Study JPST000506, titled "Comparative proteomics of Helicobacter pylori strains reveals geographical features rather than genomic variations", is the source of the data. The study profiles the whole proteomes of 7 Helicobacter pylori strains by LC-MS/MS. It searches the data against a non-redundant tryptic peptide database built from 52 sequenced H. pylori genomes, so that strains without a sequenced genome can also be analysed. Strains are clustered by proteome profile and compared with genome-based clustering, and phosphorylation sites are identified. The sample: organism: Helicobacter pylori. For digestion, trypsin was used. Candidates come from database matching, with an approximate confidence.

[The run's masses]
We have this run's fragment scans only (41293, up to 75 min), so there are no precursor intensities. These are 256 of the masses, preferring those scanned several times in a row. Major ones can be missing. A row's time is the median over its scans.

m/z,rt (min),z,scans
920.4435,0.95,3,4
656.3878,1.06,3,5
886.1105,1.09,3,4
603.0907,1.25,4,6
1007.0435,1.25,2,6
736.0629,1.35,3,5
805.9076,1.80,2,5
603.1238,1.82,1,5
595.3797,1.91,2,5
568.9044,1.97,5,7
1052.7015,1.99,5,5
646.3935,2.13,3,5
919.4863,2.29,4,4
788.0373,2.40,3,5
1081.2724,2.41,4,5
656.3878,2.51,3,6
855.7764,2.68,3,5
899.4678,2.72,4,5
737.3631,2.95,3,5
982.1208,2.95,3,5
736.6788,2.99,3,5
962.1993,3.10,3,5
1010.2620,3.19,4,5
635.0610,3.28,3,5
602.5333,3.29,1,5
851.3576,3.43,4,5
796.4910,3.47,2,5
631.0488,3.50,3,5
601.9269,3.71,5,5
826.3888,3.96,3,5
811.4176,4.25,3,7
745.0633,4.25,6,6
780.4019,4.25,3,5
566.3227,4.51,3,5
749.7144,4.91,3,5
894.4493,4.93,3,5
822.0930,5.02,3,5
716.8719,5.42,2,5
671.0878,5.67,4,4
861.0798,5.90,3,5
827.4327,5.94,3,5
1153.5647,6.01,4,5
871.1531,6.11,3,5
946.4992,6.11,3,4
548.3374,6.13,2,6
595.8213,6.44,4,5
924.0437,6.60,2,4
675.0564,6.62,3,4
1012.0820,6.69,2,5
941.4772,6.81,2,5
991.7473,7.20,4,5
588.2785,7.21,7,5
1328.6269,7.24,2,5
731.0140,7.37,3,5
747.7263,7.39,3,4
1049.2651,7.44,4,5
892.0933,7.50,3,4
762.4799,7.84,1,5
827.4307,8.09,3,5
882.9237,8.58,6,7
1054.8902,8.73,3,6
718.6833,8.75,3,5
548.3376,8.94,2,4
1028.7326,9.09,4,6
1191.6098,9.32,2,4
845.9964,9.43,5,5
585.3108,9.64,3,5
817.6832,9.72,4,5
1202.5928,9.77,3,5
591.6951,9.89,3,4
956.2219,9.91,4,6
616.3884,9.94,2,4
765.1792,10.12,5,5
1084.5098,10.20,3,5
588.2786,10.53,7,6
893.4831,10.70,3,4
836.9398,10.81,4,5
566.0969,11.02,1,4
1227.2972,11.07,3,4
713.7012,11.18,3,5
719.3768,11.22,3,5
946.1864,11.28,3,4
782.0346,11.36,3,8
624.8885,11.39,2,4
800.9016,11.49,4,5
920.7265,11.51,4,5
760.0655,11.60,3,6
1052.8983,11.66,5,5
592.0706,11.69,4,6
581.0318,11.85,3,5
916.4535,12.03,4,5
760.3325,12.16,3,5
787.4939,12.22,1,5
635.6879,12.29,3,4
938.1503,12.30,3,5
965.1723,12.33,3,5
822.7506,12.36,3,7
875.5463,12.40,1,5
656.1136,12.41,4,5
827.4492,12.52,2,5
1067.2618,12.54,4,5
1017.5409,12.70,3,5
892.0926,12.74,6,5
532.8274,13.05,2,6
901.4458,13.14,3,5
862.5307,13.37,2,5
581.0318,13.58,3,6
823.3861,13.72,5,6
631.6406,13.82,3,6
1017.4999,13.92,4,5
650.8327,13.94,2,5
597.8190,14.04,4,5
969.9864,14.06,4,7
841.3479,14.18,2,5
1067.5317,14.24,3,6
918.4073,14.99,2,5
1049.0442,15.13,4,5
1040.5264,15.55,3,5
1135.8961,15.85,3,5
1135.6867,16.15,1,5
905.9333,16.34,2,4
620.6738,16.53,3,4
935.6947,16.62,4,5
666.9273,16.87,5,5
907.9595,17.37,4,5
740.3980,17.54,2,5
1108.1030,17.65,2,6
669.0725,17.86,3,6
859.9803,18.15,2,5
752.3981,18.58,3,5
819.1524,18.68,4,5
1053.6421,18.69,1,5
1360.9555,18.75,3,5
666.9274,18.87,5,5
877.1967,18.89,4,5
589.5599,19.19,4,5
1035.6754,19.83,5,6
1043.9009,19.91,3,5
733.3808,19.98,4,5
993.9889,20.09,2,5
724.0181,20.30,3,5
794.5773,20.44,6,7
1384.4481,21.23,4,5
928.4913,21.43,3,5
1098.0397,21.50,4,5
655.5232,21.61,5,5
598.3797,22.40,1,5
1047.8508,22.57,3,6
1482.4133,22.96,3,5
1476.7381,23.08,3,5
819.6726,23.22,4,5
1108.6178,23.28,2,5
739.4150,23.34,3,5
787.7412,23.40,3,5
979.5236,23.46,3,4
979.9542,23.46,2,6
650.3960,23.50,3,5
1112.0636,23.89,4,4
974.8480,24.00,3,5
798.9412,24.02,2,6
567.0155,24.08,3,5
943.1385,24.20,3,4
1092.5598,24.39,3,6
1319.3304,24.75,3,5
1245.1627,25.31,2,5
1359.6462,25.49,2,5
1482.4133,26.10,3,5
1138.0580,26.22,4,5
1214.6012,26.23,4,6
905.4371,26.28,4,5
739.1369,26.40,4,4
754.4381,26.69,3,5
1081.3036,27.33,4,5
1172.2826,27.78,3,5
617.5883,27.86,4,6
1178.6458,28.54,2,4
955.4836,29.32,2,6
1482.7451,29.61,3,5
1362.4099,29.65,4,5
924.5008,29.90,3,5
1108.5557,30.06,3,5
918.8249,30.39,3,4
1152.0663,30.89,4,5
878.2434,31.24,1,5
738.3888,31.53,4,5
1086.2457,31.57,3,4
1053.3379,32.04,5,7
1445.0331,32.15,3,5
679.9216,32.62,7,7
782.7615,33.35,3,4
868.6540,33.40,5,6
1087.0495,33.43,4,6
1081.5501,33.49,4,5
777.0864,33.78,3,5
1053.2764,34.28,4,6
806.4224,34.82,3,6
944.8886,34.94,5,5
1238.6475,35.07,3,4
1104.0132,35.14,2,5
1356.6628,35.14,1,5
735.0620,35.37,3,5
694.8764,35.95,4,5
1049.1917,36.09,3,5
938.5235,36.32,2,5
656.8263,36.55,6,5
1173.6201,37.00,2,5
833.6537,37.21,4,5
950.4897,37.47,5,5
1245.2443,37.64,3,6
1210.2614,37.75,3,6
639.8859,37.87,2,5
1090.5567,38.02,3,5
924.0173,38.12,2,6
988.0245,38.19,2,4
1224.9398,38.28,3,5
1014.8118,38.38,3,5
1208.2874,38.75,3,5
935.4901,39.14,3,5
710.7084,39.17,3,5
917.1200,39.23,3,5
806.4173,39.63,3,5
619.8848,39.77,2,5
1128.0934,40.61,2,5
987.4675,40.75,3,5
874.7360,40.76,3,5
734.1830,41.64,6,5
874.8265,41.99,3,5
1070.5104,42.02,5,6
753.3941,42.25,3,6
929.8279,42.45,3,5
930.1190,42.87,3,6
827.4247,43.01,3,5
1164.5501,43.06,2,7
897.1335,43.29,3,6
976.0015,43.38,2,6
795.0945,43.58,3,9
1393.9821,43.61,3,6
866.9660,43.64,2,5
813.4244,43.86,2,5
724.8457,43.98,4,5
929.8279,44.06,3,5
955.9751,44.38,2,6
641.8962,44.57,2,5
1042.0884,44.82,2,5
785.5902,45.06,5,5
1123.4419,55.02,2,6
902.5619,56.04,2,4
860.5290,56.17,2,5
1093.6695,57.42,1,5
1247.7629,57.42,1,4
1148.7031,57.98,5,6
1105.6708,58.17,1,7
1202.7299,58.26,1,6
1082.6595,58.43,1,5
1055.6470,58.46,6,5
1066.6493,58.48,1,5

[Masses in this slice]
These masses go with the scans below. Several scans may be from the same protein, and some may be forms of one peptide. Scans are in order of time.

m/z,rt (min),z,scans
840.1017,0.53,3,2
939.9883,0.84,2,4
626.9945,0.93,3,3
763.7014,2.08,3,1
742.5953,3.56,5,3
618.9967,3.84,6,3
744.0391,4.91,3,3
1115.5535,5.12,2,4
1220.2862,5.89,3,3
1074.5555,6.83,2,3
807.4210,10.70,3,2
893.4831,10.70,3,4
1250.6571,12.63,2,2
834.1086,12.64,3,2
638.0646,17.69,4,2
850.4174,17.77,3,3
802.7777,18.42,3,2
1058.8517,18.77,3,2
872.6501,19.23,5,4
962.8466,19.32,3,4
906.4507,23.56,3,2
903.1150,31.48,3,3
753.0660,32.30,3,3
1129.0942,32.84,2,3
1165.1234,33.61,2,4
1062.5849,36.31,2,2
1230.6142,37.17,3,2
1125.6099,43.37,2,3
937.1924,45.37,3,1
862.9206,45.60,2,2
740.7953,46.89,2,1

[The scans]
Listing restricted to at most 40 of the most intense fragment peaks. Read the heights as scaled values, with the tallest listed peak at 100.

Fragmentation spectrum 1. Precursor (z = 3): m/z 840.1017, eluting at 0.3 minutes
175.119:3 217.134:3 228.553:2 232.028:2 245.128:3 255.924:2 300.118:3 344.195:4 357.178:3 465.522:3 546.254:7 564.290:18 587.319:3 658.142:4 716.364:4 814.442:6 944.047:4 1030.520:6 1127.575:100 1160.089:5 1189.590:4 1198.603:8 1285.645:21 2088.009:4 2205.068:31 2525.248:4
Proposed sequence: SDPFVGLYLLQSAPSEYVYTLR, 0.85; alternatively SDPFVGLYLLQGTPSEYVYTLR, 0.05
Protein: PDZ domain-containing protein (B0X56_08830, A0ABD6QUS0)
Assignments (first sequence): 1127.58 (y9+) | 1285.65 (y11+) | 564.29 (y9++) | 1198.60 (y10+) | 546.25 (b5+) | 1030.52 (y8+) | 814.44 (y6+) | 716.36 (b7+) | 344.20 (int(PFV)) | 175.12 (y1+) | 300.12 (b3+) | 245.13 (int(PF)) | 217.13 (int(PF-CO))

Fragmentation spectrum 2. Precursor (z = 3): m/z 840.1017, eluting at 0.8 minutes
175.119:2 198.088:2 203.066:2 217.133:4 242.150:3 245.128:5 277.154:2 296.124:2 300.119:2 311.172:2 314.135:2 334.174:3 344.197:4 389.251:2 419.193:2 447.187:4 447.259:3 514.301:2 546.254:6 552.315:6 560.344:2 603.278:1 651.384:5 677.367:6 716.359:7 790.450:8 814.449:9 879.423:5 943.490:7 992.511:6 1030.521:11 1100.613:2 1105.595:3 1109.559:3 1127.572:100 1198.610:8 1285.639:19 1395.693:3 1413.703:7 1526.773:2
The same precursor as scan 1. Recurring here: that scan's b5+, b7+, y1+, y6+, y8+, y9+, y10+ and y11+.
Proposed sequence: SDPFVGLYLLQSAPSEYVYTLR, 0.90; alternatively SDPFVGLYLLQGTPSEYVYTLR, 0.05
Protein: PDZ domain-containing protein (B0X56_08830, A0ABD6QUS0)
Assignments (first sequence): 1127.57 (y9+) | 1285.64 (y11+) | 1030.52 (y8+) | 814.45 (y6+) | 1198.61 (y10+) | 1413.70 (y12+) | 943.49 (y7+) | 716.36 (b7+) | 677.37 (int(PFVGLY)) | 546.25 (b5+) | 552.32 (y4+) | 992.51 (b9+) | 245.13 (int(PF)) | 651.38 (y5+) | 879.42 (b8+) | 217.13 (int(PF-CO)) | 447.19 (b4+) | 344.20 (int(PFV)) | 1105.60 (b10+) | 242.15 (int(LQ)) | 1395.69 (y12-H2O+) | 1109.56 (y9-H2O+) | 334.17 (int(GLY)) | 447.26 (int(GLYL)) | 277.15 (int(LY)) | 300.12 (b3+) | 314.14 (int(PSE)) | 419.19 (a4+) | 514.30 (int(PFVGL)) | 389.25 (y3+) | 175.12 (y1+) | 203.07 (b2+) | 1526.77 (y13+) | 296.12 (int(PSE-H2O)) | 603.28 (b6+)

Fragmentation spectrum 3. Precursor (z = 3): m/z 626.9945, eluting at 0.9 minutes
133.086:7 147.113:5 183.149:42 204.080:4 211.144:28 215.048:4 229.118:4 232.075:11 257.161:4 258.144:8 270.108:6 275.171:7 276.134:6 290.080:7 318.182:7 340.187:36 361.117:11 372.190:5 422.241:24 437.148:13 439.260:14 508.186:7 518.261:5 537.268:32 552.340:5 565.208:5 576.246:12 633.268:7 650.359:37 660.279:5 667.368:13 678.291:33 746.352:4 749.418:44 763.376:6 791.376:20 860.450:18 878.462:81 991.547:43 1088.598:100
Proposed sequence: AC(+57.02)EFLGIPLEVLDFQK, 0.99
Protein: tRNA-specific 2-thiouridylase MnmA (mnmA, Q9ZJQ0)
Assignments: 1088.60 (y9+) | 878.46 (y7+) | 749.42 (y6+) | 991.55 (y8+) | 183.15 (int(IP-CO)) | 340.19 (int(PLE)) | 678.29 (b6+) | 537.27 (y4+) | 211.14 (int(IP)) | 422.24 (y3+) | 791.38 (b7+) | 860.45 (y7-H2O+) | 439.26 (int(PLEV)) | 437.15 (int(C(+57.02)EF)) | 667.37 (int(PLEVLD)) | 232.08 (b2+) | 361.12 (b3+) | 258.14 (y2-NH3+) | 290.08 (int(C(+57.02)E)) | 275.17 (y2+) | 508.19 (b4+) | 318.18 (int(FLG)) | 276.13 (int(FQ)) | 763.38 (a7+) | 660.28 (b6-H2O+) | 147.11 (y1+) | 552.34 (int(PLEVL)) | 229.12 (int(EV)) | 204.08 (a2+) | 257.16 (y2-H2O+)

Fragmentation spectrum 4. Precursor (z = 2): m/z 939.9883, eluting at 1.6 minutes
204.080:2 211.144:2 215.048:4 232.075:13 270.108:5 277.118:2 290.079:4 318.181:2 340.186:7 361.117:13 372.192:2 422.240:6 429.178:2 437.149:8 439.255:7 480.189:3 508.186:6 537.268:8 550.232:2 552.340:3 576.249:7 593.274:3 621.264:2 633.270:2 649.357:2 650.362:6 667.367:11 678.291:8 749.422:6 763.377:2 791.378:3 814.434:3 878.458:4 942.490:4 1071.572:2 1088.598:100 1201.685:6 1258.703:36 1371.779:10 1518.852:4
The same neutral mass as scan 3, at another charge. Recurring here: that scan's b4+, b6+, b7+, y3+, y4+, y6+, y7+ and y9+.
Proposed sequence: AC(+57.02)EFLGIPLEVLDFQK, 0.99
Protein: tRNA-specific 2-thiouridylase MnmA (mnmA, Q9ZJQ0)
Assignments: 1088.60 (y9+) | 1258.70 (y11+) | 361.12 (b3+) | 232.08 (b2+) | 667.37 (int(PLEVLD)) | 1371.78 (y12+) | 437.15 (int(C(+57.02)EF)) | 678.29 (b6+) | 537.27 (y4+) | 439.26 (int(PLEV)) | 340.19 (int(PLE)) | 1201.69 (y10+) | 749.42 (y6+) | 508.19 (b4+) | 422.24 (y3+) | 290.08 (int(C(+57.02)E)) | 878.46 (y7+) | 1518.85 (y13+) | 480.19 (a4+) | 791.38 (b7+) | 552.34 (int(PLEVL)) | 593.27 (a5+) | 318.18 (int(FLG)) | 277.12 (int(EF)) | 204.08 (a2+) | 211.14 (int(IP)) | 1071.57 (y9-NH3+) | 763.38 (a7+) | 621.26 (b5+) | 550.23 (int(C(+57.02)EFL))

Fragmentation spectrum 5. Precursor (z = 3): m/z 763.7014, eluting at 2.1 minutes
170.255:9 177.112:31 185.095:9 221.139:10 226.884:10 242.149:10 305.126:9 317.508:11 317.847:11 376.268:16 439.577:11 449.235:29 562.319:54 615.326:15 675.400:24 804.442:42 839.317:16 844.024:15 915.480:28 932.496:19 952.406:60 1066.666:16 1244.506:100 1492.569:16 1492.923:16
Proposed sequence: DDNIDHEIYELQEILTNSK, 0.90
Protein: DUF5644 domain-containing protein (EGM89_06360, A0AB74KME9)
Assignments: 1244.51 (b10+) | 952.41 (b8+) | 562.32 (y5+) | 804.44 (y7+) | 449.24 (y4+) | 915.48 (y8-NH3+) | 675.40 (y6+) | 932.50 (y8+) | 839.32 (b7+) | 242.15 (int(LQ))

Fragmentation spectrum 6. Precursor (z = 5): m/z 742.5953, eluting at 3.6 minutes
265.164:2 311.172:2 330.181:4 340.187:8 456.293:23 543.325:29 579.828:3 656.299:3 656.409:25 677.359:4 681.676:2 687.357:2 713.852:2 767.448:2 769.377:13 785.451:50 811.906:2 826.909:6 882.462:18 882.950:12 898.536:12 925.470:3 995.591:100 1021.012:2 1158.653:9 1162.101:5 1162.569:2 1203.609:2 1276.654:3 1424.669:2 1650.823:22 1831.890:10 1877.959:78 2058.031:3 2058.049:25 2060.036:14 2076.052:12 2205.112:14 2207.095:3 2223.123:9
Proposed sequence: LLAEAFDHFVEHQLINPTFVTQYPIEISPLAR, 0.90
Protein: Lysine--tRNA ligase (lysS, P56126)
Assignments: 995.59 (y9+) | 1877.96 (b16+) | 785.45 (y7+) | 543.33 (y5+) | 656.41 (y6+) | 2058.05 (b18-H2O+) | 456.29 (y4+) | 1650.82 (b14+) | 882.46 (b15++) | 2205.11 (b19-H2O+) | 769.38 (b13++) | 882.95 (b15++ 13C) | 898.54 (y8+) | 2076.05 (b18+) | 1158.65 (y10+) | 2223.12 (b19+) | 340.19 (int(PIE)) | 579.83 (y10++) | 1203.61 (b21-NH3++) | 767.45 (y7-H2O+)

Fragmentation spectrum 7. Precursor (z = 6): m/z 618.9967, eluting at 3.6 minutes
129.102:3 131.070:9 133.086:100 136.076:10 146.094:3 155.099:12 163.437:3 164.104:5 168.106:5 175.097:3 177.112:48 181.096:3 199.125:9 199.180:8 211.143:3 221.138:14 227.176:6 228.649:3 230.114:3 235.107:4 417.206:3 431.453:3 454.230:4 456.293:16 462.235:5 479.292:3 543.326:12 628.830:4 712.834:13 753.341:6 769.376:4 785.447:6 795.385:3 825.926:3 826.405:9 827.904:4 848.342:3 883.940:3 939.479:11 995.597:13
Same neutral mass as scan 6, in a different charge state and at about the same time. The peaks in common include scan 6's b13++, y4+, y5+, y7+ and y9+.
Proposed sequence: LLAEAFDHFVEHQLINPTFVTQYPIEISPLAR, 0.90
Protein: Lysine--tRNA ligase (lysS, P56126)
Assignments: 456.29 (y4+) | 995.60 (y9+) | 543.33 (y5+) | 939.48 (b16++) | 136.08 (Y immonium) | 199.18 (a2+) | 785.45 (y7+) | 227.18 (b2+) | 769.38 (b13++) | 825.93 (b14++) | 228.65 (y4++)

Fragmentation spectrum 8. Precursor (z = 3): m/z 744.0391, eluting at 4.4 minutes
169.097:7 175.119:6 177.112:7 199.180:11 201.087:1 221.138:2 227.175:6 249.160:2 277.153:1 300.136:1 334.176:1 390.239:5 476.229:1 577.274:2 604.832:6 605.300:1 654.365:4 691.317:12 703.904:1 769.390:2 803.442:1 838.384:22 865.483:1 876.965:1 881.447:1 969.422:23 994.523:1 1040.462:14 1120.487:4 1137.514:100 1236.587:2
Proposed sequence: IIYLGSFAEVPAMFNTWDR, 0.99
Protein: ABC transporter substrate-binding protein (F7218_02560, A0A7K1NZV9)
Assignments: 1137.51 (y9+) | 969.42 (y7+) | 838.38 (y6+) | 1040.46 (y8+) | 691.32 (y5+) | 199.18 (a2+) | 169.10 (int(PA)) | 175.12 (y1+) | 227.18 (b2+) | 390.24 (b3+) | 1120.49 (y9-NH3+) | 1236.59 (y10+) | 577.27 (y4+) | 249.16 (int(IY-CO)) | 201.09 (int(AE)) | 334.18 (int(YLG)) | 865.48 (b8+) | 300.14 (int(PAM)) | 994.52 (b9+) | 277.15 (int(IY)) | 476.23 (y3+)

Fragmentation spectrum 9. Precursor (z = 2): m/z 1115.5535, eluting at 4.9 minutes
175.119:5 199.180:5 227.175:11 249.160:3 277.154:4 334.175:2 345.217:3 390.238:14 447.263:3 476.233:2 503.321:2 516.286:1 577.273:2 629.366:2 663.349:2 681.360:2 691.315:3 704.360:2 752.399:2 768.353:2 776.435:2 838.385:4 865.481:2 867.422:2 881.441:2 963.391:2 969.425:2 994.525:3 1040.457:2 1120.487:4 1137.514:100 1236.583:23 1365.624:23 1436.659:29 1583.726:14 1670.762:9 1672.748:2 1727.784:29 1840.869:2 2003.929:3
The same neutral mass as scan 8, in a different charge state and at about the same time. Shared peaks include scan 8's y1+, y4+, y5+, y6+, y7+, y8+, y9+ and y10+.
Proposed sequence: IIYLGSFAEVPAMFNTWDR, 0.99
Protein: ABC transporter substrate-binding protein (F7218_02560, A0A7K1NZV9)
Assignments: 1137.51 (y9+) | 1436.66 (y12+) | 1727.78 (y15+) | 1236.58 (y10+) | 1365.62 (y11+) | 1583.73 (y13+) | 390.24 (b3+) | 227.18 (b2+) | 1670.76 (y14+) | 199.18 (a2+) | 175.12 (y1+) | 838.39 (y6+) | 277.15 (int(IY)) | 1120.49 (y9-NH3+) | 249.16 (int(IY-CO)) | 2003.93 (y17+) | 691.32 (y5+) | 447.26 (int(IYLG)) | 994.53 (b9+) | 1840.87 (y16+) | 334.18 (int(YLG)) | 969.43 (y7+) | 1040.46 (y8+) | 865.48 (b8+) | 776.44 (b7-H2O+) | 577.27 (y4+) | 629.37 (b6-H2O+) | 503.32 (b4+)

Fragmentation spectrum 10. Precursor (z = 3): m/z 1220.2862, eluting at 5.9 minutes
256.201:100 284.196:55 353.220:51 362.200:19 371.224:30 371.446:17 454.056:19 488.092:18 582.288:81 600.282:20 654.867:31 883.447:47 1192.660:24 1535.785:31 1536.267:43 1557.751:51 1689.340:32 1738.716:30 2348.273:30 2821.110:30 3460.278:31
Proposed sequence: (+57.02)-IISMSPPSSGGTHLIQILNVMENADLSTLGYGASK, 0.40
Protein: a variant or close relative of Glutathione hydrolase proenzyme (BCM300_01449, A0A238GXH4), if the peptide is right
Assignments: 256.20 (a2+) | 582.29 (y6+) | 284.20 (b2+) | 353.22 (b3-H2O+) | 883.45 (y9+) | 1535.79 (b15+) | 371.22 (b3+) | 362.20 (y4+)

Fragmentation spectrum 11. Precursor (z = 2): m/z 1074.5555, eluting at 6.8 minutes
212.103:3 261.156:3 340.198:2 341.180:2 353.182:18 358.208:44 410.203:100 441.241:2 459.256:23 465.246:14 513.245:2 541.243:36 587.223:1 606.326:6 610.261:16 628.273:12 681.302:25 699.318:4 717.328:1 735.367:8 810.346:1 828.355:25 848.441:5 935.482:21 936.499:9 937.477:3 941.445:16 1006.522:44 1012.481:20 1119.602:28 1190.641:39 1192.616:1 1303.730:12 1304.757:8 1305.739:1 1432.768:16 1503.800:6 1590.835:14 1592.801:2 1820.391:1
Proposed sequence: QIQGMSAELAIASLEFTPNK, 0.99
Protein: Large ribosomal subunit protein uL22 (rplV, A0A0B2E3S9)
Assignments: 410.20 (b4-NH3+) | 358.21 (y3+) | 1006.52 (y9+) | 1190.64 (y11+) | 541.24 (b5-NH3+) | 1119.60 (y10+) | 828.36 (b8-NH3+) | 459.26 (y4+) | 935.48 (y8+) | 1012.48 (b10-NH3+) | 353.18 (b3-NH3+) | 941.45 (b9-NH3+) | 1432.77 (y13+) | 1590.84 (y15+) | 1303.73 (y12+) | 628.27 (b6-NH3+) | 936.50 (y8+ 13C) | 735.37 (y6+) | 1503.80 (y14+) | 606.33 (y5+) | 699.32 (b7-NH3+) | 261.16 (y2+) | 212.10 (int(PN)) | 341.18 (y3-NH3+) | 441.24 (y4-H2O+) | 340.20 (y3-H2O+)

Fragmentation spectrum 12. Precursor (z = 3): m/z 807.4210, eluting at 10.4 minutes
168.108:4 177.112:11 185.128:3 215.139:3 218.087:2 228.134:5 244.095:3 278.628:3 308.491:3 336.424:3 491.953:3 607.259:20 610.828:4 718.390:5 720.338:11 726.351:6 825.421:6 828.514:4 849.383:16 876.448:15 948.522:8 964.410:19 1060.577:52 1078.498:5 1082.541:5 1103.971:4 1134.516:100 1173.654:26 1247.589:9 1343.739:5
Proposed sequence: YKDLQDIIAILGLDELSEEDK, 0.90
Protein: ATP synthase subunit beta (atpD, P55988)
Assignments: 1134.52 (y10+) | 1060.58 (b9+) | 1173.65 (b10+) | 607.26 (y5+) | 964.41 (y8+) | 849.38 (y7+) | 876.45 (b7+) | 720.34 (y6+) | 1247.59 (y11+) | 1343.74 (b12+) | 244.10 (int(QD)) | 185.13 (int(IA))

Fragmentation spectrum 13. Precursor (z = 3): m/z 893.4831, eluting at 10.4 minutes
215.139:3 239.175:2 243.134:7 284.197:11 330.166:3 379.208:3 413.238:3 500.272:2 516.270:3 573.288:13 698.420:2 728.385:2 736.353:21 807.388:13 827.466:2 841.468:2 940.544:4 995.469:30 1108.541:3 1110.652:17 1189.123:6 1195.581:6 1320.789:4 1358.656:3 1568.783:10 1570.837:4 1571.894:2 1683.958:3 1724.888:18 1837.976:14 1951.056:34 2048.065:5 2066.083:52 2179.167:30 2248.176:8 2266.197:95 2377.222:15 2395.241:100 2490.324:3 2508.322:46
Proposed sequence: GIIESLDLLRPIYSLTSAYGHFGR, 0.99
Protein: S-adenosylmethionine synthase (metK, P56460)
Assignments: 2395.24 (y21+) | 2266.20 (y20+) | 2066.08 (y18+) | 2508.32 (y22+) | 1951.06 (y17+) | 2179.17 (y19+) | 995.47 (y9+) | 736.35 (y6+) | 1724.89 (y15+) | 1110.65 (b10+) | 2377.22 (y21-H2O+) | 1837.98 (y16+) | 573.29 (y5+) | 807.39 (y7+) | 284.20 (b3+) | 1568.78 (y14+) | 2248.18 (y20-H2O+) | 243.13 (int(IE)) | 1195.58 (y11+) | 1189.12 (y21-H2O++) | 2048.07 (y18-H2O+) | 1320.79 (b12+) | 215.14 (int(LT)) | 2490.32 (y22-H2O+) | 379.21 (y3+) | 330.17 (int(IES)) | 516.27 (y4+) | 1358.66 (y12+) | 413.24 (b4+) | 1683.96 (b15+) | 500.27 (b5+) | 728.39 (b7+) | 841.47 (b8+)

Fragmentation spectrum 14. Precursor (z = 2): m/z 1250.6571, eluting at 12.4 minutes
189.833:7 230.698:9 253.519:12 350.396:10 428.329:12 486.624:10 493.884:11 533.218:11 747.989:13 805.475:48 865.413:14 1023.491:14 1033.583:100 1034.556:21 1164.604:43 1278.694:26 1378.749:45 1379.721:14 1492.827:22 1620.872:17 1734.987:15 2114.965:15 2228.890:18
Proposed sequence: TLTSSFESGVITLMPMPSFTLIK, 0.60
Protein: Fumarate reductase iron-sulfur subunit (HK440_01860, A0AAE7AMT6), if the peptide is right
Assignments: 1033.58 (y9+) | 805.48 (y7+) | 1378.75 (y12+) | 1164.60 (y10+) | 1734.99 (y16+)

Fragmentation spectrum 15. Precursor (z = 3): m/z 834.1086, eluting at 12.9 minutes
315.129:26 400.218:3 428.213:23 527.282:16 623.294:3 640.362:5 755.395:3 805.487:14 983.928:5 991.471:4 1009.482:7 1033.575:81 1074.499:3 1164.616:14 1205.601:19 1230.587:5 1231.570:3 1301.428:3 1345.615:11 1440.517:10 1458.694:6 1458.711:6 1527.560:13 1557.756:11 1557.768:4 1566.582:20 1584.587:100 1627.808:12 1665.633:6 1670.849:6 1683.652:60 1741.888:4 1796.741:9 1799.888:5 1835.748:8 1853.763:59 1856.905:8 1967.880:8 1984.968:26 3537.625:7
Proposed sequence: TLTSSFESGVITLMPMPSFTLIK, 0.60
Protein: Fumarate reductase iron-sulfur subunit (HK440_01860, A0AAE7AMT6), if the peptide is right
Assignments: 1033.58 (y9+) | 1205.60 (b12-H2O+) | 805.49 (y7+) | 1164.62 (y10+) | 1009.48 (b10+) | 991.47 (b10-H2O+)

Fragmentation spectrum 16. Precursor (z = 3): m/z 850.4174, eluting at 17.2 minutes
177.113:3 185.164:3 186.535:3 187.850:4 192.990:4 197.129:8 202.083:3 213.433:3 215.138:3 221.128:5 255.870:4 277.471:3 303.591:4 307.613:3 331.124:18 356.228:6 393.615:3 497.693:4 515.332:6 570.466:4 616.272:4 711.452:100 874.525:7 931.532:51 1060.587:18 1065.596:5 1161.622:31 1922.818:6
Proposed sequence: SNEVWEC(+57.02)LQEITEGYPVLLNR, 0.90
Protein: Bifunctional DNA-directed RNA polymerase subunit beta-beta' (rpoBC, O25806)
Assignments: 711.45 (y6+) | 931.53 (y8+) | 1161.62 (y10+) | 1060.59 (y9+) | 331.12 (b3+) | 197.13 (int(PV)) | 874.53 (y7+) | 515.33 (y4+) | 356.23 (y6++) | 616.27 (b5+) | 215.14 (int(IT)) | 202.08 (b2+)

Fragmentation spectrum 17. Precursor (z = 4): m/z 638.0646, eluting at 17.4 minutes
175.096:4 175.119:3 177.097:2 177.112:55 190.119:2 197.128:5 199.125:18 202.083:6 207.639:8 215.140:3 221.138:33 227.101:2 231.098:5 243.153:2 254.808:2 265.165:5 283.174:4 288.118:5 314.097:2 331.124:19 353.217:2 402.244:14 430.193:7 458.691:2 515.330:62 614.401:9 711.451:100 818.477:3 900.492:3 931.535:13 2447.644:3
The same neutral mass as scan 16, at another charge and at about the same time. Recurring here: scan 16's b2+, b3+, y4+, y6+ and y8+.
Proposed sequence: SNEVWEC(+57.02)LQEITEGYPVLLNR, 0.90
Protein: Bifunctional DNA-directed RNA polymerase subunit beta-beta' (rpoBC, O25806)
Assignments: 711.45 (y6+) | 515.33 (y4+) | 331.12 (b3+) | 402.24 (y3+) | 931.54 (y8+) | 614.40 (y5+) | 430.19 (b4+) | 202.08 (b2+) | 231.10 (int(TE)) | 197.13 (int(PV)) | 288.12 (int(TEG)) | 175.12 (y1+) | 215.14 (int(IT)) | 314.10 (b3-NH3+)

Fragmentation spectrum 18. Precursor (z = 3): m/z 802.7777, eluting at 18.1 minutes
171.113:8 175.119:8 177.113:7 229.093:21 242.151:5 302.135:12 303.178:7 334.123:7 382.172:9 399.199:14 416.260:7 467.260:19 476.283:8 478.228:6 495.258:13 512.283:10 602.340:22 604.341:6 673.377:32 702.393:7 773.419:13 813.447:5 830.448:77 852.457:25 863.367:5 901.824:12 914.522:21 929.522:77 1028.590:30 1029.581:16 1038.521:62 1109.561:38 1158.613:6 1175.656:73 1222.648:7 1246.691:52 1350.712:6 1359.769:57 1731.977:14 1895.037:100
Proposed sequence: GLNNIYTATVLAFVVGAQEAAKR, 0.99
Protein: 7-alpha-hydroxysteroid dehydrogenase (fabL, A0A0B2E5V3)
Assignments: 1895.04 (y18+) | 830.45 (y8+) | 929.52 (y9+) | 1175.66 (y11+) | 1359.77 (y13+) | 1246.69 (y12+) | 1028.59 (y10+) | 229.09 (int(NN)) | 1029.58 (y10+ 13C) | 1731.98 (y17+) | 399.20 (b4+) | 495.26 (b5-NH3+) | 512.28 (b5+) | 382.17 (b4-NH3+) | 171.11 (b2+) | 175.12 (y1+) | 702.39 (y6+)

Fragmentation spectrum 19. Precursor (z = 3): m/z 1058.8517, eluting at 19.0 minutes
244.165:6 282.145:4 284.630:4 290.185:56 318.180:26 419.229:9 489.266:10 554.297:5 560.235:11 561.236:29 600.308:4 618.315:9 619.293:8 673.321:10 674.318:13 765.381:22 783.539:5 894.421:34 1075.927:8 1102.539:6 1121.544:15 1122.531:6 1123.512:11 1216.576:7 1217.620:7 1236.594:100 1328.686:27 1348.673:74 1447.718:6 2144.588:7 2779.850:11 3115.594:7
Proposed sequence: (+57.02)-FLTAQNYNNIFENTVLNNLEFEDNLK, 0.35
Protein: DUF262 domain-containing protein (HGK51_04845, A0ABD7CCN1), if the peptide is right
Assignments: 1236.59 (b10+) | 1348.67 (y11+) | 290.19 (a2+) | 894.42 (y7+) | 318.18 (b2+) | 765.38 (y6+) | 1121.54 (y9+) | 1123.51 (b9+) | 489.27 (y4+) | 618.32 (b5+) | 419.23 (b3+) | 1447.72 (y12+) | 1122.53 (y9+ 13C) | 600.31 (b5-H2O+)

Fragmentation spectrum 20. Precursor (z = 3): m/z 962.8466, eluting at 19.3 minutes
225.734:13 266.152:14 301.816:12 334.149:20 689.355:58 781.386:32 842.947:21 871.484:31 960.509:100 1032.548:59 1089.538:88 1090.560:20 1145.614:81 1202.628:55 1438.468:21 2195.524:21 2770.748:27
Proposed sequence: DAVSK(+57.02)VDFILPSLNQLEGTITNIEGR, 0.10; alternatively D(+57.02)AVSKVDFILPSLNQLEGTITNIEGR, 0.05; alternatively DAVSKVD(+57.02)FILPSLNQLEGTITNIEGR, 0.05; alternatively (+57.02)-DAVSKVDFILPSLNQLEGTITNIEGR, 0.05
Protein: NADH-quinone oxidoreductase subunit G (F7218_03820, A0A7K1P0K7), if the peptide is right
Assignments (first sequence): 960.51 (y9+) | 1089.54 (y10+) | 1145.61 (b10+) | 1032.55 (b9+) | 689.36 (y6+) | 1202.63 (y11+) | 842.95 (b15++) | 1090.56 (b20-H2O++)

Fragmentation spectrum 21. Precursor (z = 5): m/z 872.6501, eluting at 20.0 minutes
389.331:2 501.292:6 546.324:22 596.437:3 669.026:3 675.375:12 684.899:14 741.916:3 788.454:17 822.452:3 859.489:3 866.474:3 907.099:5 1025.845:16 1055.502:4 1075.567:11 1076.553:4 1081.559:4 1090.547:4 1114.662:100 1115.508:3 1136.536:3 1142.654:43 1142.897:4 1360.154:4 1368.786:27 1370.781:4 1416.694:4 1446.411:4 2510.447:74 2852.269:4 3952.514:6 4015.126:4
Proposed sequence: KVGIFNYITQFVNIHQEEEDENALKNPLSEALEGLTQK, 0.60
Protein: L-glutamate gamma-semialdehyde dehydrogenase (A0A6F8ESG6), if the peptide is right
Assignments: 546.32 (y5+) | 788.45 (y7+) | 675.38 (y6+) | 1075.57 (y10+) | 907.10 (b23+++) | 1076.55 (y10+ 13C) | 1416.69 (b24++) | 1360.15 (b23++) | 1090.55 (parent++++) | 859.49 (y8+) | 822.45 (b7+)

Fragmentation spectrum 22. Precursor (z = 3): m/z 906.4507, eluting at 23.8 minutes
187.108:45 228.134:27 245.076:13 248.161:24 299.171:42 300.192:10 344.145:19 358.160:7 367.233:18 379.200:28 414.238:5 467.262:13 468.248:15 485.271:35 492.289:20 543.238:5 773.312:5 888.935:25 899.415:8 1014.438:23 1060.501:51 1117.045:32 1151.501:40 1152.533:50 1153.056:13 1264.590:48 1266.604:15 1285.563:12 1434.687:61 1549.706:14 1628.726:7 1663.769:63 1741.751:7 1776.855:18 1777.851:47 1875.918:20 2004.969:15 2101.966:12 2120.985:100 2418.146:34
Proposed sequence: SVLNAIDEVINDGIIHDEYDIMTK, 0.99
Protein: Type II restriction endonuclease (NCTC13338_00442, A0A377IPS1)
Assignments: 1663.77 (y14+) | 1434.69 (y12+) | 1060.50 (y18++) | 1152.53 (y20++) | 1264.59 (y10+) | 187.11 (b2+) | 299.17 (int(LNA)) | 1151.50 (y9+) | 485.27 (b5+) | 2418.15 (y21+) | 1117.05 (y19++) | 379.20 (y3+) | 228.13 (int(LN)) | 888.94 (y15++) | 248.16 (y2+) | 1014.44 (y8+) | 492.29 (y4+) | 1875.92 (y16+) | 344.15 (int(DEV)) | 1776.86 (y15+) | 468.25 (b5-NH3+) | 2004.97 (y17+) | 1266.60 (b12-NH3+) | 1549.71 (y13+) | 245.08 (int(DE)) | 467.26 (b5-H2O+) | 2101.97 (y18-H2O+) | 300.19 (b3+) | 899.42 (y7+) | 358.16 (int(IDE)) | 414.24 (b4+)

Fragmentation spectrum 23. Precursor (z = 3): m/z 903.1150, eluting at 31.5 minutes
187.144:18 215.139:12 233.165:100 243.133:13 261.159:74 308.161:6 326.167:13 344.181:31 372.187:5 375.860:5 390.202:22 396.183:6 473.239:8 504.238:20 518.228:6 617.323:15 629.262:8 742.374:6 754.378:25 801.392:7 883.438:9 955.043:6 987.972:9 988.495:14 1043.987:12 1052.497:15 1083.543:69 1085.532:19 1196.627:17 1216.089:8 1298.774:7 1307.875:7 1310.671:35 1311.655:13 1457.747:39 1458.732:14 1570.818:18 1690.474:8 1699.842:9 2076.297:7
Proposed sequence: FLETLESGMELFNLSLEHLNENK, 0.99
Protein: a variant or close relative of Alanine--tRNA ligase (alaS, P56452)
Assignments: 233.17 (a2+) | 261.16 (b2+) | 1083.54 (y9+) | 1457.75 (y12+) | 1310.67 (y11+) | 344.18 (int(LET)) | 754.38 (y6+) | 390.20 (b3+) | 504.24 (y4+) | 1570.82 (y13+) | 187.14 (int(TL-CO)) | 1196.63 (y10+) | 1052.50 (y18++) | 617.32 (y5+) | 1458.73 (y12+ 13C) | 1311.66 (y11+ 13C) | 326.17 (int(LET-H2O)) | 243.13 (int(LE)) | 215.14 (int(TL)) | 1043.99 (y18-NH3++) | 987.97 (y17++) | 1699.84 (y14+) | 883.44 (y7+) | 473.24 (b4-H2O+) | 372.19 (b3-H2O+)

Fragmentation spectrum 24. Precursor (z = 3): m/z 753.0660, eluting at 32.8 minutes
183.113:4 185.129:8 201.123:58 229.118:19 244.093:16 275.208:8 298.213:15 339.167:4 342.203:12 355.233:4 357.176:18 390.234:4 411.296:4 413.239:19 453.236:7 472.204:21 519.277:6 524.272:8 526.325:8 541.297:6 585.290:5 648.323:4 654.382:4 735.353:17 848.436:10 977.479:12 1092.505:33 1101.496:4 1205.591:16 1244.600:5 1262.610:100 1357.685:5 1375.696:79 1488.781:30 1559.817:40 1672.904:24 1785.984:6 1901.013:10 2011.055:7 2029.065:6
Proposed sequence: DLQDIIAILGLDELSEEDKK, 0.99
Protein: ATP synthase subunit beta (atpD, P55988)
Assignments: 1262.61 (y11+) | 1375.70 (y12+) | 201.12 (a2+) | 1559.82 (y14+) | 1092.51 (y9+) | 1488.78 (y13+) | 1672.90 (y15+) | 472.20 (b4+) | 413.24 (int(DIIA)) | 229.12 (b2+) | 357.18 (b3+) | 735.35 (y6+) | 1205.59 (y10+) | 244.09 (int(QD)) | 298.21 (int(IIA)) | 977.48 (y8+) | 342.20 (int(DII)) | 1901.01 (y17+) | 848.44 (y7+) | 275.21 (y2+) | 185.13 (int(IA)) | 2011.06 (y18-H2O+) | 2029.07 (y18+) | 1785.98 (y16+) | 519.28 (y4+) | 1244.60 (y11-H2O+) | 585.29 (b5+) | 1357.69 (y12-H2O+) | 648.32 (y5+) | 411.30 (int(IIAI)) | 390.23 (y3+) | 355.23 (int(AILG)) | 339.17 (b3-H2O+)

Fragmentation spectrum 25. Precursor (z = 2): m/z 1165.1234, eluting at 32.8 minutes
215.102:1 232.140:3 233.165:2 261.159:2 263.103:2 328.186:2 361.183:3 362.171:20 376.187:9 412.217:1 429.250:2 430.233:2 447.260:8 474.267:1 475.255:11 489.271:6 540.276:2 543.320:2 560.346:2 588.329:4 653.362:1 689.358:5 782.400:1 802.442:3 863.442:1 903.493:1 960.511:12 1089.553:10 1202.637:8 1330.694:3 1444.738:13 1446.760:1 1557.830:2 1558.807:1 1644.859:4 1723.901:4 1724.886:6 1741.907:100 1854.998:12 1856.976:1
Proposed sequence: VDFILPSLNQLEGTITNIEGR, 0.99
Protein: NADH-quinone oxidoreductase subunit G (F7218_03820, A0A7K1P0K7)
Assignments: 362.17 (b3+) | 1444.74 (y13+) | 1855.00 (y17+) | 960.51 (y9+) | 475.26 (b4+) | 1089.55 (y10+) | 376.19 (int(DFI)) | 447.26 (a4+) | 1202.64 (y11+) | 489.27 (int(DFIL)) | 689.36 (y6+) | 1644.86 (y15+) | 1330.69 (y12+) | 802.44 (y7+) | 361.18 (y3+) | 232.14 (y2+) | 430.23 (int(TITN)) | 233.17 (int(FI-CO)) | 261.16 (int(FI)) | 1557.83 (y14+) | 540.28 (int(PSLNQ)) | 263.10 (int(DF)) | 474.27 (y4+) | 903.49 (y8+) | 215.10 (b2+) | 653.36 (int(PSLNQL)) | 412.22 (int(PSLN))

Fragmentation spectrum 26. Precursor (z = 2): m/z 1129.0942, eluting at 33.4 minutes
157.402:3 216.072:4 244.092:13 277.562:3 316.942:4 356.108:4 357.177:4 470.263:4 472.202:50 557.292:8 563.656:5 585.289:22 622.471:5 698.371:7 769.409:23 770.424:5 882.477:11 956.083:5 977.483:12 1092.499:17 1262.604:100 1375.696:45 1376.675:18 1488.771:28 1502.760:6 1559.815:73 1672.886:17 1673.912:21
Same neutral mass as scan 24, in a different charge state. The peaks in common include that scan's b5+, y8+, y9+, y11+, y12+, y13+, y14+ and y15+.
Proposed sequence: DLQDIIAILGLDELSEEDKK, 0.90
Protein: ATP synthase subunit beta (atpD, P55988)
Assignments: 1262.60 (y11+) | 1559.82 (y14+) | 472.20 (b4+) | 1375.70 (y12+) | 1488.77 (y13+) | 769.41 (b7+) | 585.29 (b5+) | 1673.91 (y15+ 13C) | 1672.89 (y15+) | 1092.50 (y9+) | 244.09 (int(QD)) | 977.48 (y8+) | 882.48 (b8+) | 557.29 (a5+) | 698.37 (b6+) | 770.42 (b7+ 13C) | 357.18 (b3+) | 470.26 (int(LQDI))

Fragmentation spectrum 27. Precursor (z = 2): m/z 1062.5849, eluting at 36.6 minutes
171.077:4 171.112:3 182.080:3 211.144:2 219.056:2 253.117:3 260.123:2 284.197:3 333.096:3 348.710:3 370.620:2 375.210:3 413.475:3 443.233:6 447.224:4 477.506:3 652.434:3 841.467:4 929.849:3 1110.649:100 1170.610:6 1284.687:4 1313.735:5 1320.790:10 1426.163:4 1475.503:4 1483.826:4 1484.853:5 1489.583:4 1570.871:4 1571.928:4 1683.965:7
Compared with scan 13, the neutral mass is about 554.27 Da lighter. Recurring here: that scan's b3+, b8+, b10+, b12+ and b15+. Moved by the same mass: that scan's y6+ to 182.08 (y1+ here), y7+ to 253.12 (y2+ here), y15+ to 1170.61 (y10+ here).
Proposed sequence: GIIESLDLLRPIYSLTSAY, 0.99
Protein: S-adenosylmethionine synthase (metK, P56460)
Assignments: 1110.65 (b10+) | 1320.79 (b12+) | 1683.97 (b15+) | 1170.61 (y10+) | 1570.87 (b14+) | 841.47 (b8+) | 284.20 (b3+) | 171.11 (b2+) | 253.12 (y2+) | 182.08 (y1+) | 211.14 (int(PI)) | 260.12 (int(TSA))

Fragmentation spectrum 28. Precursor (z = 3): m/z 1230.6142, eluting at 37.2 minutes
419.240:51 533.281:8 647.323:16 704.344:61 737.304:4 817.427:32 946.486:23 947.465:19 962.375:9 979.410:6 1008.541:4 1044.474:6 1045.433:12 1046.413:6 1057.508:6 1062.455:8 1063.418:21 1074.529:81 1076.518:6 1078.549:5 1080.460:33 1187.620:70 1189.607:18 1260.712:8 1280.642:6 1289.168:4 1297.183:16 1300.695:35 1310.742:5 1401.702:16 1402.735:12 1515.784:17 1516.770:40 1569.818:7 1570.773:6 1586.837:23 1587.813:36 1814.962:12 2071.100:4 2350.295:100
Proposed sequence: unassigned

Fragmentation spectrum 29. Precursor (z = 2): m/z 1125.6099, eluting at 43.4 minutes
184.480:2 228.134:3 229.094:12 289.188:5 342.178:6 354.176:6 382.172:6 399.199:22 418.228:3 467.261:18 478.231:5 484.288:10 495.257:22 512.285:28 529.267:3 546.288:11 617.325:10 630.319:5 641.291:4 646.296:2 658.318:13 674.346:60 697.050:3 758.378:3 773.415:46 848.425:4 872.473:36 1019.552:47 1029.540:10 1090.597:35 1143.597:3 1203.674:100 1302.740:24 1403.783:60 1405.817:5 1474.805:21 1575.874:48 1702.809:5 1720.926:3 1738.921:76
Compared with scan 18, the neutral mass is about 156.11 Da lighter. Recurring here: that scan's b4+ and b5+. Moved by the same mass: that scan's y6+ to 546.29 (y5+ here), y8+ to 674.35 (y7+ here), y9+ to 773.42 (y8+ here), y10+ to 872.47 (y9+ here), y11+ to 1019.55 (y10+ here).
Proposed sequence: GLNNIYTATVLAFVVGAQEAAK, 0.99
Protein: 7-alpha-hydroxysteroid dehydrogenase (fabL, A0A0B2E5V3)
Assignments: 1203.67 (y12+) | 1738.92 (y17+) | 1403.78 (y14+) | 674.35 (y7+) | 1575.87 (y16+) | 1019.55 (y10+) | 773.42 (y8+) | 872.47 (y9+) | 1090.60 (y11+) | 512.29 (b5+) | 1302.74 (y13+) | 495.26 (b5-NH3+) | 399.20 (b4+) | 658.32 (b6-NH3+) | 229.09 (int(NN)) | 546.29 (y5+) | 484.29 (a5+) | 617.33 (y6+) | 1029.54 (b10-H2O+) | 342.18 (int(LNN)) | 382.17 (b4-NH3+) | 289.19 (y3+) | 1143.60 (b11-NH3+) | 1720.93 (y17-H2O+) | 758.38 (b7-H2O+) | 418.23 (y4+) | 529.27 (y5-NH3+) | 228.13 (int(LN))

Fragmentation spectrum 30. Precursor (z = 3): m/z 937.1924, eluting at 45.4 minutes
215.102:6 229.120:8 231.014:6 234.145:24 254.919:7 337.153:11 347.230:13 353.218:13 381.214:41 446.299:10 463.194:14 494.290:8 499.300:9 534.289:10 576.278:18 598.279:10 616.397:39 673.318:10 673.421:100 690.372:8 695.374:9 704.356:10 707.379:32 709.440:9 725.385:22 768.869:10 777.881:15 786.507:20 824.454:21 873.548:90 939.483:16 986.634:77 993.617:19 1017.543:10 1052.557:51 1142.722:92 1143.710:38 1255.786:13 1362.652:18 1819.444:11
Proposed sequence: EPQGSLIVDIGGGTTEIGVISLGGLVISK, 0.50; alternatively EPQGSLIVDIGGGTTEIGVISLGGLVLSK, 0.50
Protein: Cell shape-determining protein MreB (mreB, A0A2A6WC03)
Assignments (first sequence): 673.42 (y7+) | 1142.72 (y12+) | 873.55 (y9+) | 986.63 (y10+) | 1052.56 (b10+) | 616.40 (y6+) | 1143.71 (y12+ 13C) | 707.38 (b7-H2O+) | 234.15 (y2+) | 725.39 (b7+) | 824.45 (b8+) | 786.51 (y8+) | 939.48 (b9+) | 1255.79 (y13+) | 347.23 (y3+) | 337.15 (b3-H2O+) | 446.30 (y4+) | 229.12 (int(DI)) | 215.10 (int(VD))

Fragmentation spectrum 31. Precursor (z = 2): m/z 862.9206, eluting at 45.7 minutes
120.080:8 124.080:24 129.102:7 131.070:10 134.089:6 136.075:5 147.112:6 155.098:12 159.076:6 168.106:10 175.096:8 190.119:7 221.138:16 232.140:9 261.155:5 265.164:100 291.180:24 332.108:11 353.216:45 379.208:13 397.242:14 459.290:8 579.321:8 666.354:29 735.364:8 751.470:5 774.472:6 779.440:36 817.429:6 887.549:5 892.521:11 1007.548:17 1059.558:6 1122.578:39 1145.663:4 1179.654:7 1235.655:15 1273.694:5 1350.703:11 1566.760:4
Proposed sequence: SASEDLDDILSSIFGR, 0.99
Protein: DnaJ domain-containing protein (HGK51_02150, A0ABD7CBY8)
Assignments: 1122.58 (y10+) | 779.44 (y7+) | 666.35 (y6+) | 1007.55 (y9+) | 1235.66 (y11+) | 379.21 (y3+) | 332.11 (int(SED)) | 1350.70 (y12+) | 892.52 (y8+) | 232.14 (y2+) | 120.08 (F immonium) | 579.32 (y5+) | 159.08 (b2+) | 1566.76 (y14+)

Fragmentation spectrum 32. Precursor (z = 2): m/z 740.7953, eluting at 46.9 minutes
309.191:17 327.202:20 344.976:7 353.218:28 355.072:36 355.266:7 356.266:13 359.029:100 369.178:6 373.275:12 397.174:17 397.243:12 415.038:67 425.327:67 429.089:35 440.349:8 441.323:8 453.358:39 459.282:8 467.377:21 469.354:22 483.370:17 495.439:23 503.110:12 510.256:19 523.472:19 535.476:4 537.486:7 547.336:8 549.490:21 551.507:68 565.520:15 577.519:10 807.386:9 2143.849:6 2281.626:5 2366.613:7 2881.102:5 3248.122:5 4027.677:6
Proposed sequence: no confident match

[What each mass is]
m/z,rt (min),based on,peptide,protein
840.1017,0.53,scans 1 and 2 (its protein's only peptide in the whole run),SDPFVGLYLLQSAPSEYVYTLR,PDZ domain-containing protein (A0ABD6QUS0) (rests on one peptide)
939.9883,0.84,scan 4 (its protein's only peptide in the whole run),AC(+57.02)EFLGIPLEVLDFQK,mnmA (rests on one peptide)
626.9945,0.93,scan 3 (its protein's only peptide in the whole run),AC(+57.02)EFLGIPLEVLDFQK,mnmA (rests on one peptide)
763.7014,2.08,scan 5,DDNIDHEIYELQEILTNSK,DUF5644 domain-containing protein (A0AB74KME9)
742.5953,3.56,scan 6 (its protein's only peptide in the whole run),LLAEAFDHFVEHQLINPTFVTQYPIEISPLAR,lysS (rests on one peptide)
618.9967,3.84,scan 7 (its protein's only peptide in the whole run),LLAEAFDHFVEHQLINPTFVTQYPIEISPLAR,lysS (rests on one peptide)
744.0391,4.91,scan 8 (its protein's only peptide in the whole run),IIYLGSFAEVPAMFNTWDR,ABC transporter substrate-binding protein (A0A7K1NZV9) (rests on one peptide)
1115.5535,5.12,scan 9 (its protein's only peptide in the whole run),IIYLGSFAEVPAMFNTWDR,ABC transporter substrate-binding protein (A0A7K1NZV9) (rests on one peptide)
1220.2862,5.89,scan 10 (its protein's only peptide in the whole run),(+57.02)-IISMSPPSSGGTHLIQILNVMENADLSTLGYGASK (only a guess),"a variant or close relative of Glutathione hydrolase proenzyme (A0A238GXH4), if the peptide is right (rests on one peptide)"
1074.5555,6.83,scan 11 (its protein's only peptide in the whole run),QIQGMSAELAIASLEFTPNK,rplV (rests on one peptide)
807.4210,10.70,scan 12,YKDLQDIIAILGLDELSEEDK,atpD
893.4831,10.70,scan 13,GIIESLDLLRPIYSLTSAYGHFGR,metK
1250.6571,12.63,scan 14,TLTSSFESGVITLMPMPSFTLIK (uncertain),"Fumarate reductase iron-sulfur subunit (A0AAE7AMT6), if the peptide is right"
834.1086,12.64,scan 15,TLTSSFESGVITLMPMPSFTLIK (uncertain),"Fumarate reductase iron-sulfur subunit (A0AAE7AMT6), if the peptide is right"
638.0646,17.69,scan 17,SNEVWEC(+57.02)LQEITEGYPVLLNR,rpoBC
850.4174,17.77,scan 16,SNEVWEC(+57.02)LQEITEGYPVLLNR,rpoBC
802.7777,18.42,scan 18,GLNNIYTATVLAFVVGAQEAAKR,fabL
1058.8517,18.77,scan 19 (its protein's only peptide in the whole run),(+57.02)-FLTAQNYNNIFENTVLNNLEFEDNLK (only a guess),"DUF262 domain-containing protein (A0ABD7CCN1), if the peptide is right (rests on one peptide)"
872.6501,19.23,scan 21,KVGIFNYITQFVNIHQEEEDENALKNPLSEALEGLTQK (uncertain),"L-glutamate gamma-semialdehyde dehydrogenase (A0A6F8ESG6), if the peptide is right"
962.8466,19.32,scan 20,DAVSK(+57.02)VDFILPSLNQLEGTITNIEGR (only a guess),"NADH-quinone oxidoreductase subunit G (A0A7K1P0K7), if the peptide is right"
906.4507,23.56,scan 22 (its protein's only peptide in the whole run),SVLNAIDEVINDGIIHDEYDIMTK,Type II restriction endonuclease (A0A377IPS1) (rests on one peptide)
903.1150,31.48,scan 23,FLETLESGMELFNLSLEHLNENK,a variant or close relative of alaS
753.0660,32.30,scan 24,DLQDIIAILGLDELSEEDKK,atpD
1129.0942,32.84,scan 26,DLQDIIAILGLDELSEEDKK,atpD
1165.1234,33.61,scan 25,VDFILPSLNQLEGTITNIEGR,NADH-quinone oxidoreductase subunit G (A0A7K1P0K7)
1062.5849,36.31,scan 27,GIIESLDLLRPIYSLTSAY,metK
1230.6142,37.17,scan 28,unassigned,-
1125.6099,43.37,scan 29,GLNNIYTATVLAFVVGAQEAAK,fabL
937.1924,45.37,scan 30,EPQGSLIVDIGGGTTEIGVISLGGLVISK (I or L uncertain),mreB
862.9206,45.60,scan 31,SASEDLDDILSSIFGR,DnaJ domain-containing protein (A0ABD7CBY8)
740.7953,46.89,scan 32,unassigned,-

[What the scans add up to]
- Scans 12, 24 and 26: 2 peptides of ATP synthase subunit beta (atpD, P55988). These scans cover residues 374-395 of its 469 residues.
- Scans 13 and 27: 2 peptides of S-adenosylmethionine synthase (metK, P56460). These scans cover residues 340-363 of its 385 residues.
- Scans 18 and 29: 2 peptides of 7-alpha-hydroxysteroid dehydrogenase (fabL, A0A0B2E5V3). These scans cover residues 117-139 of its 262 residues.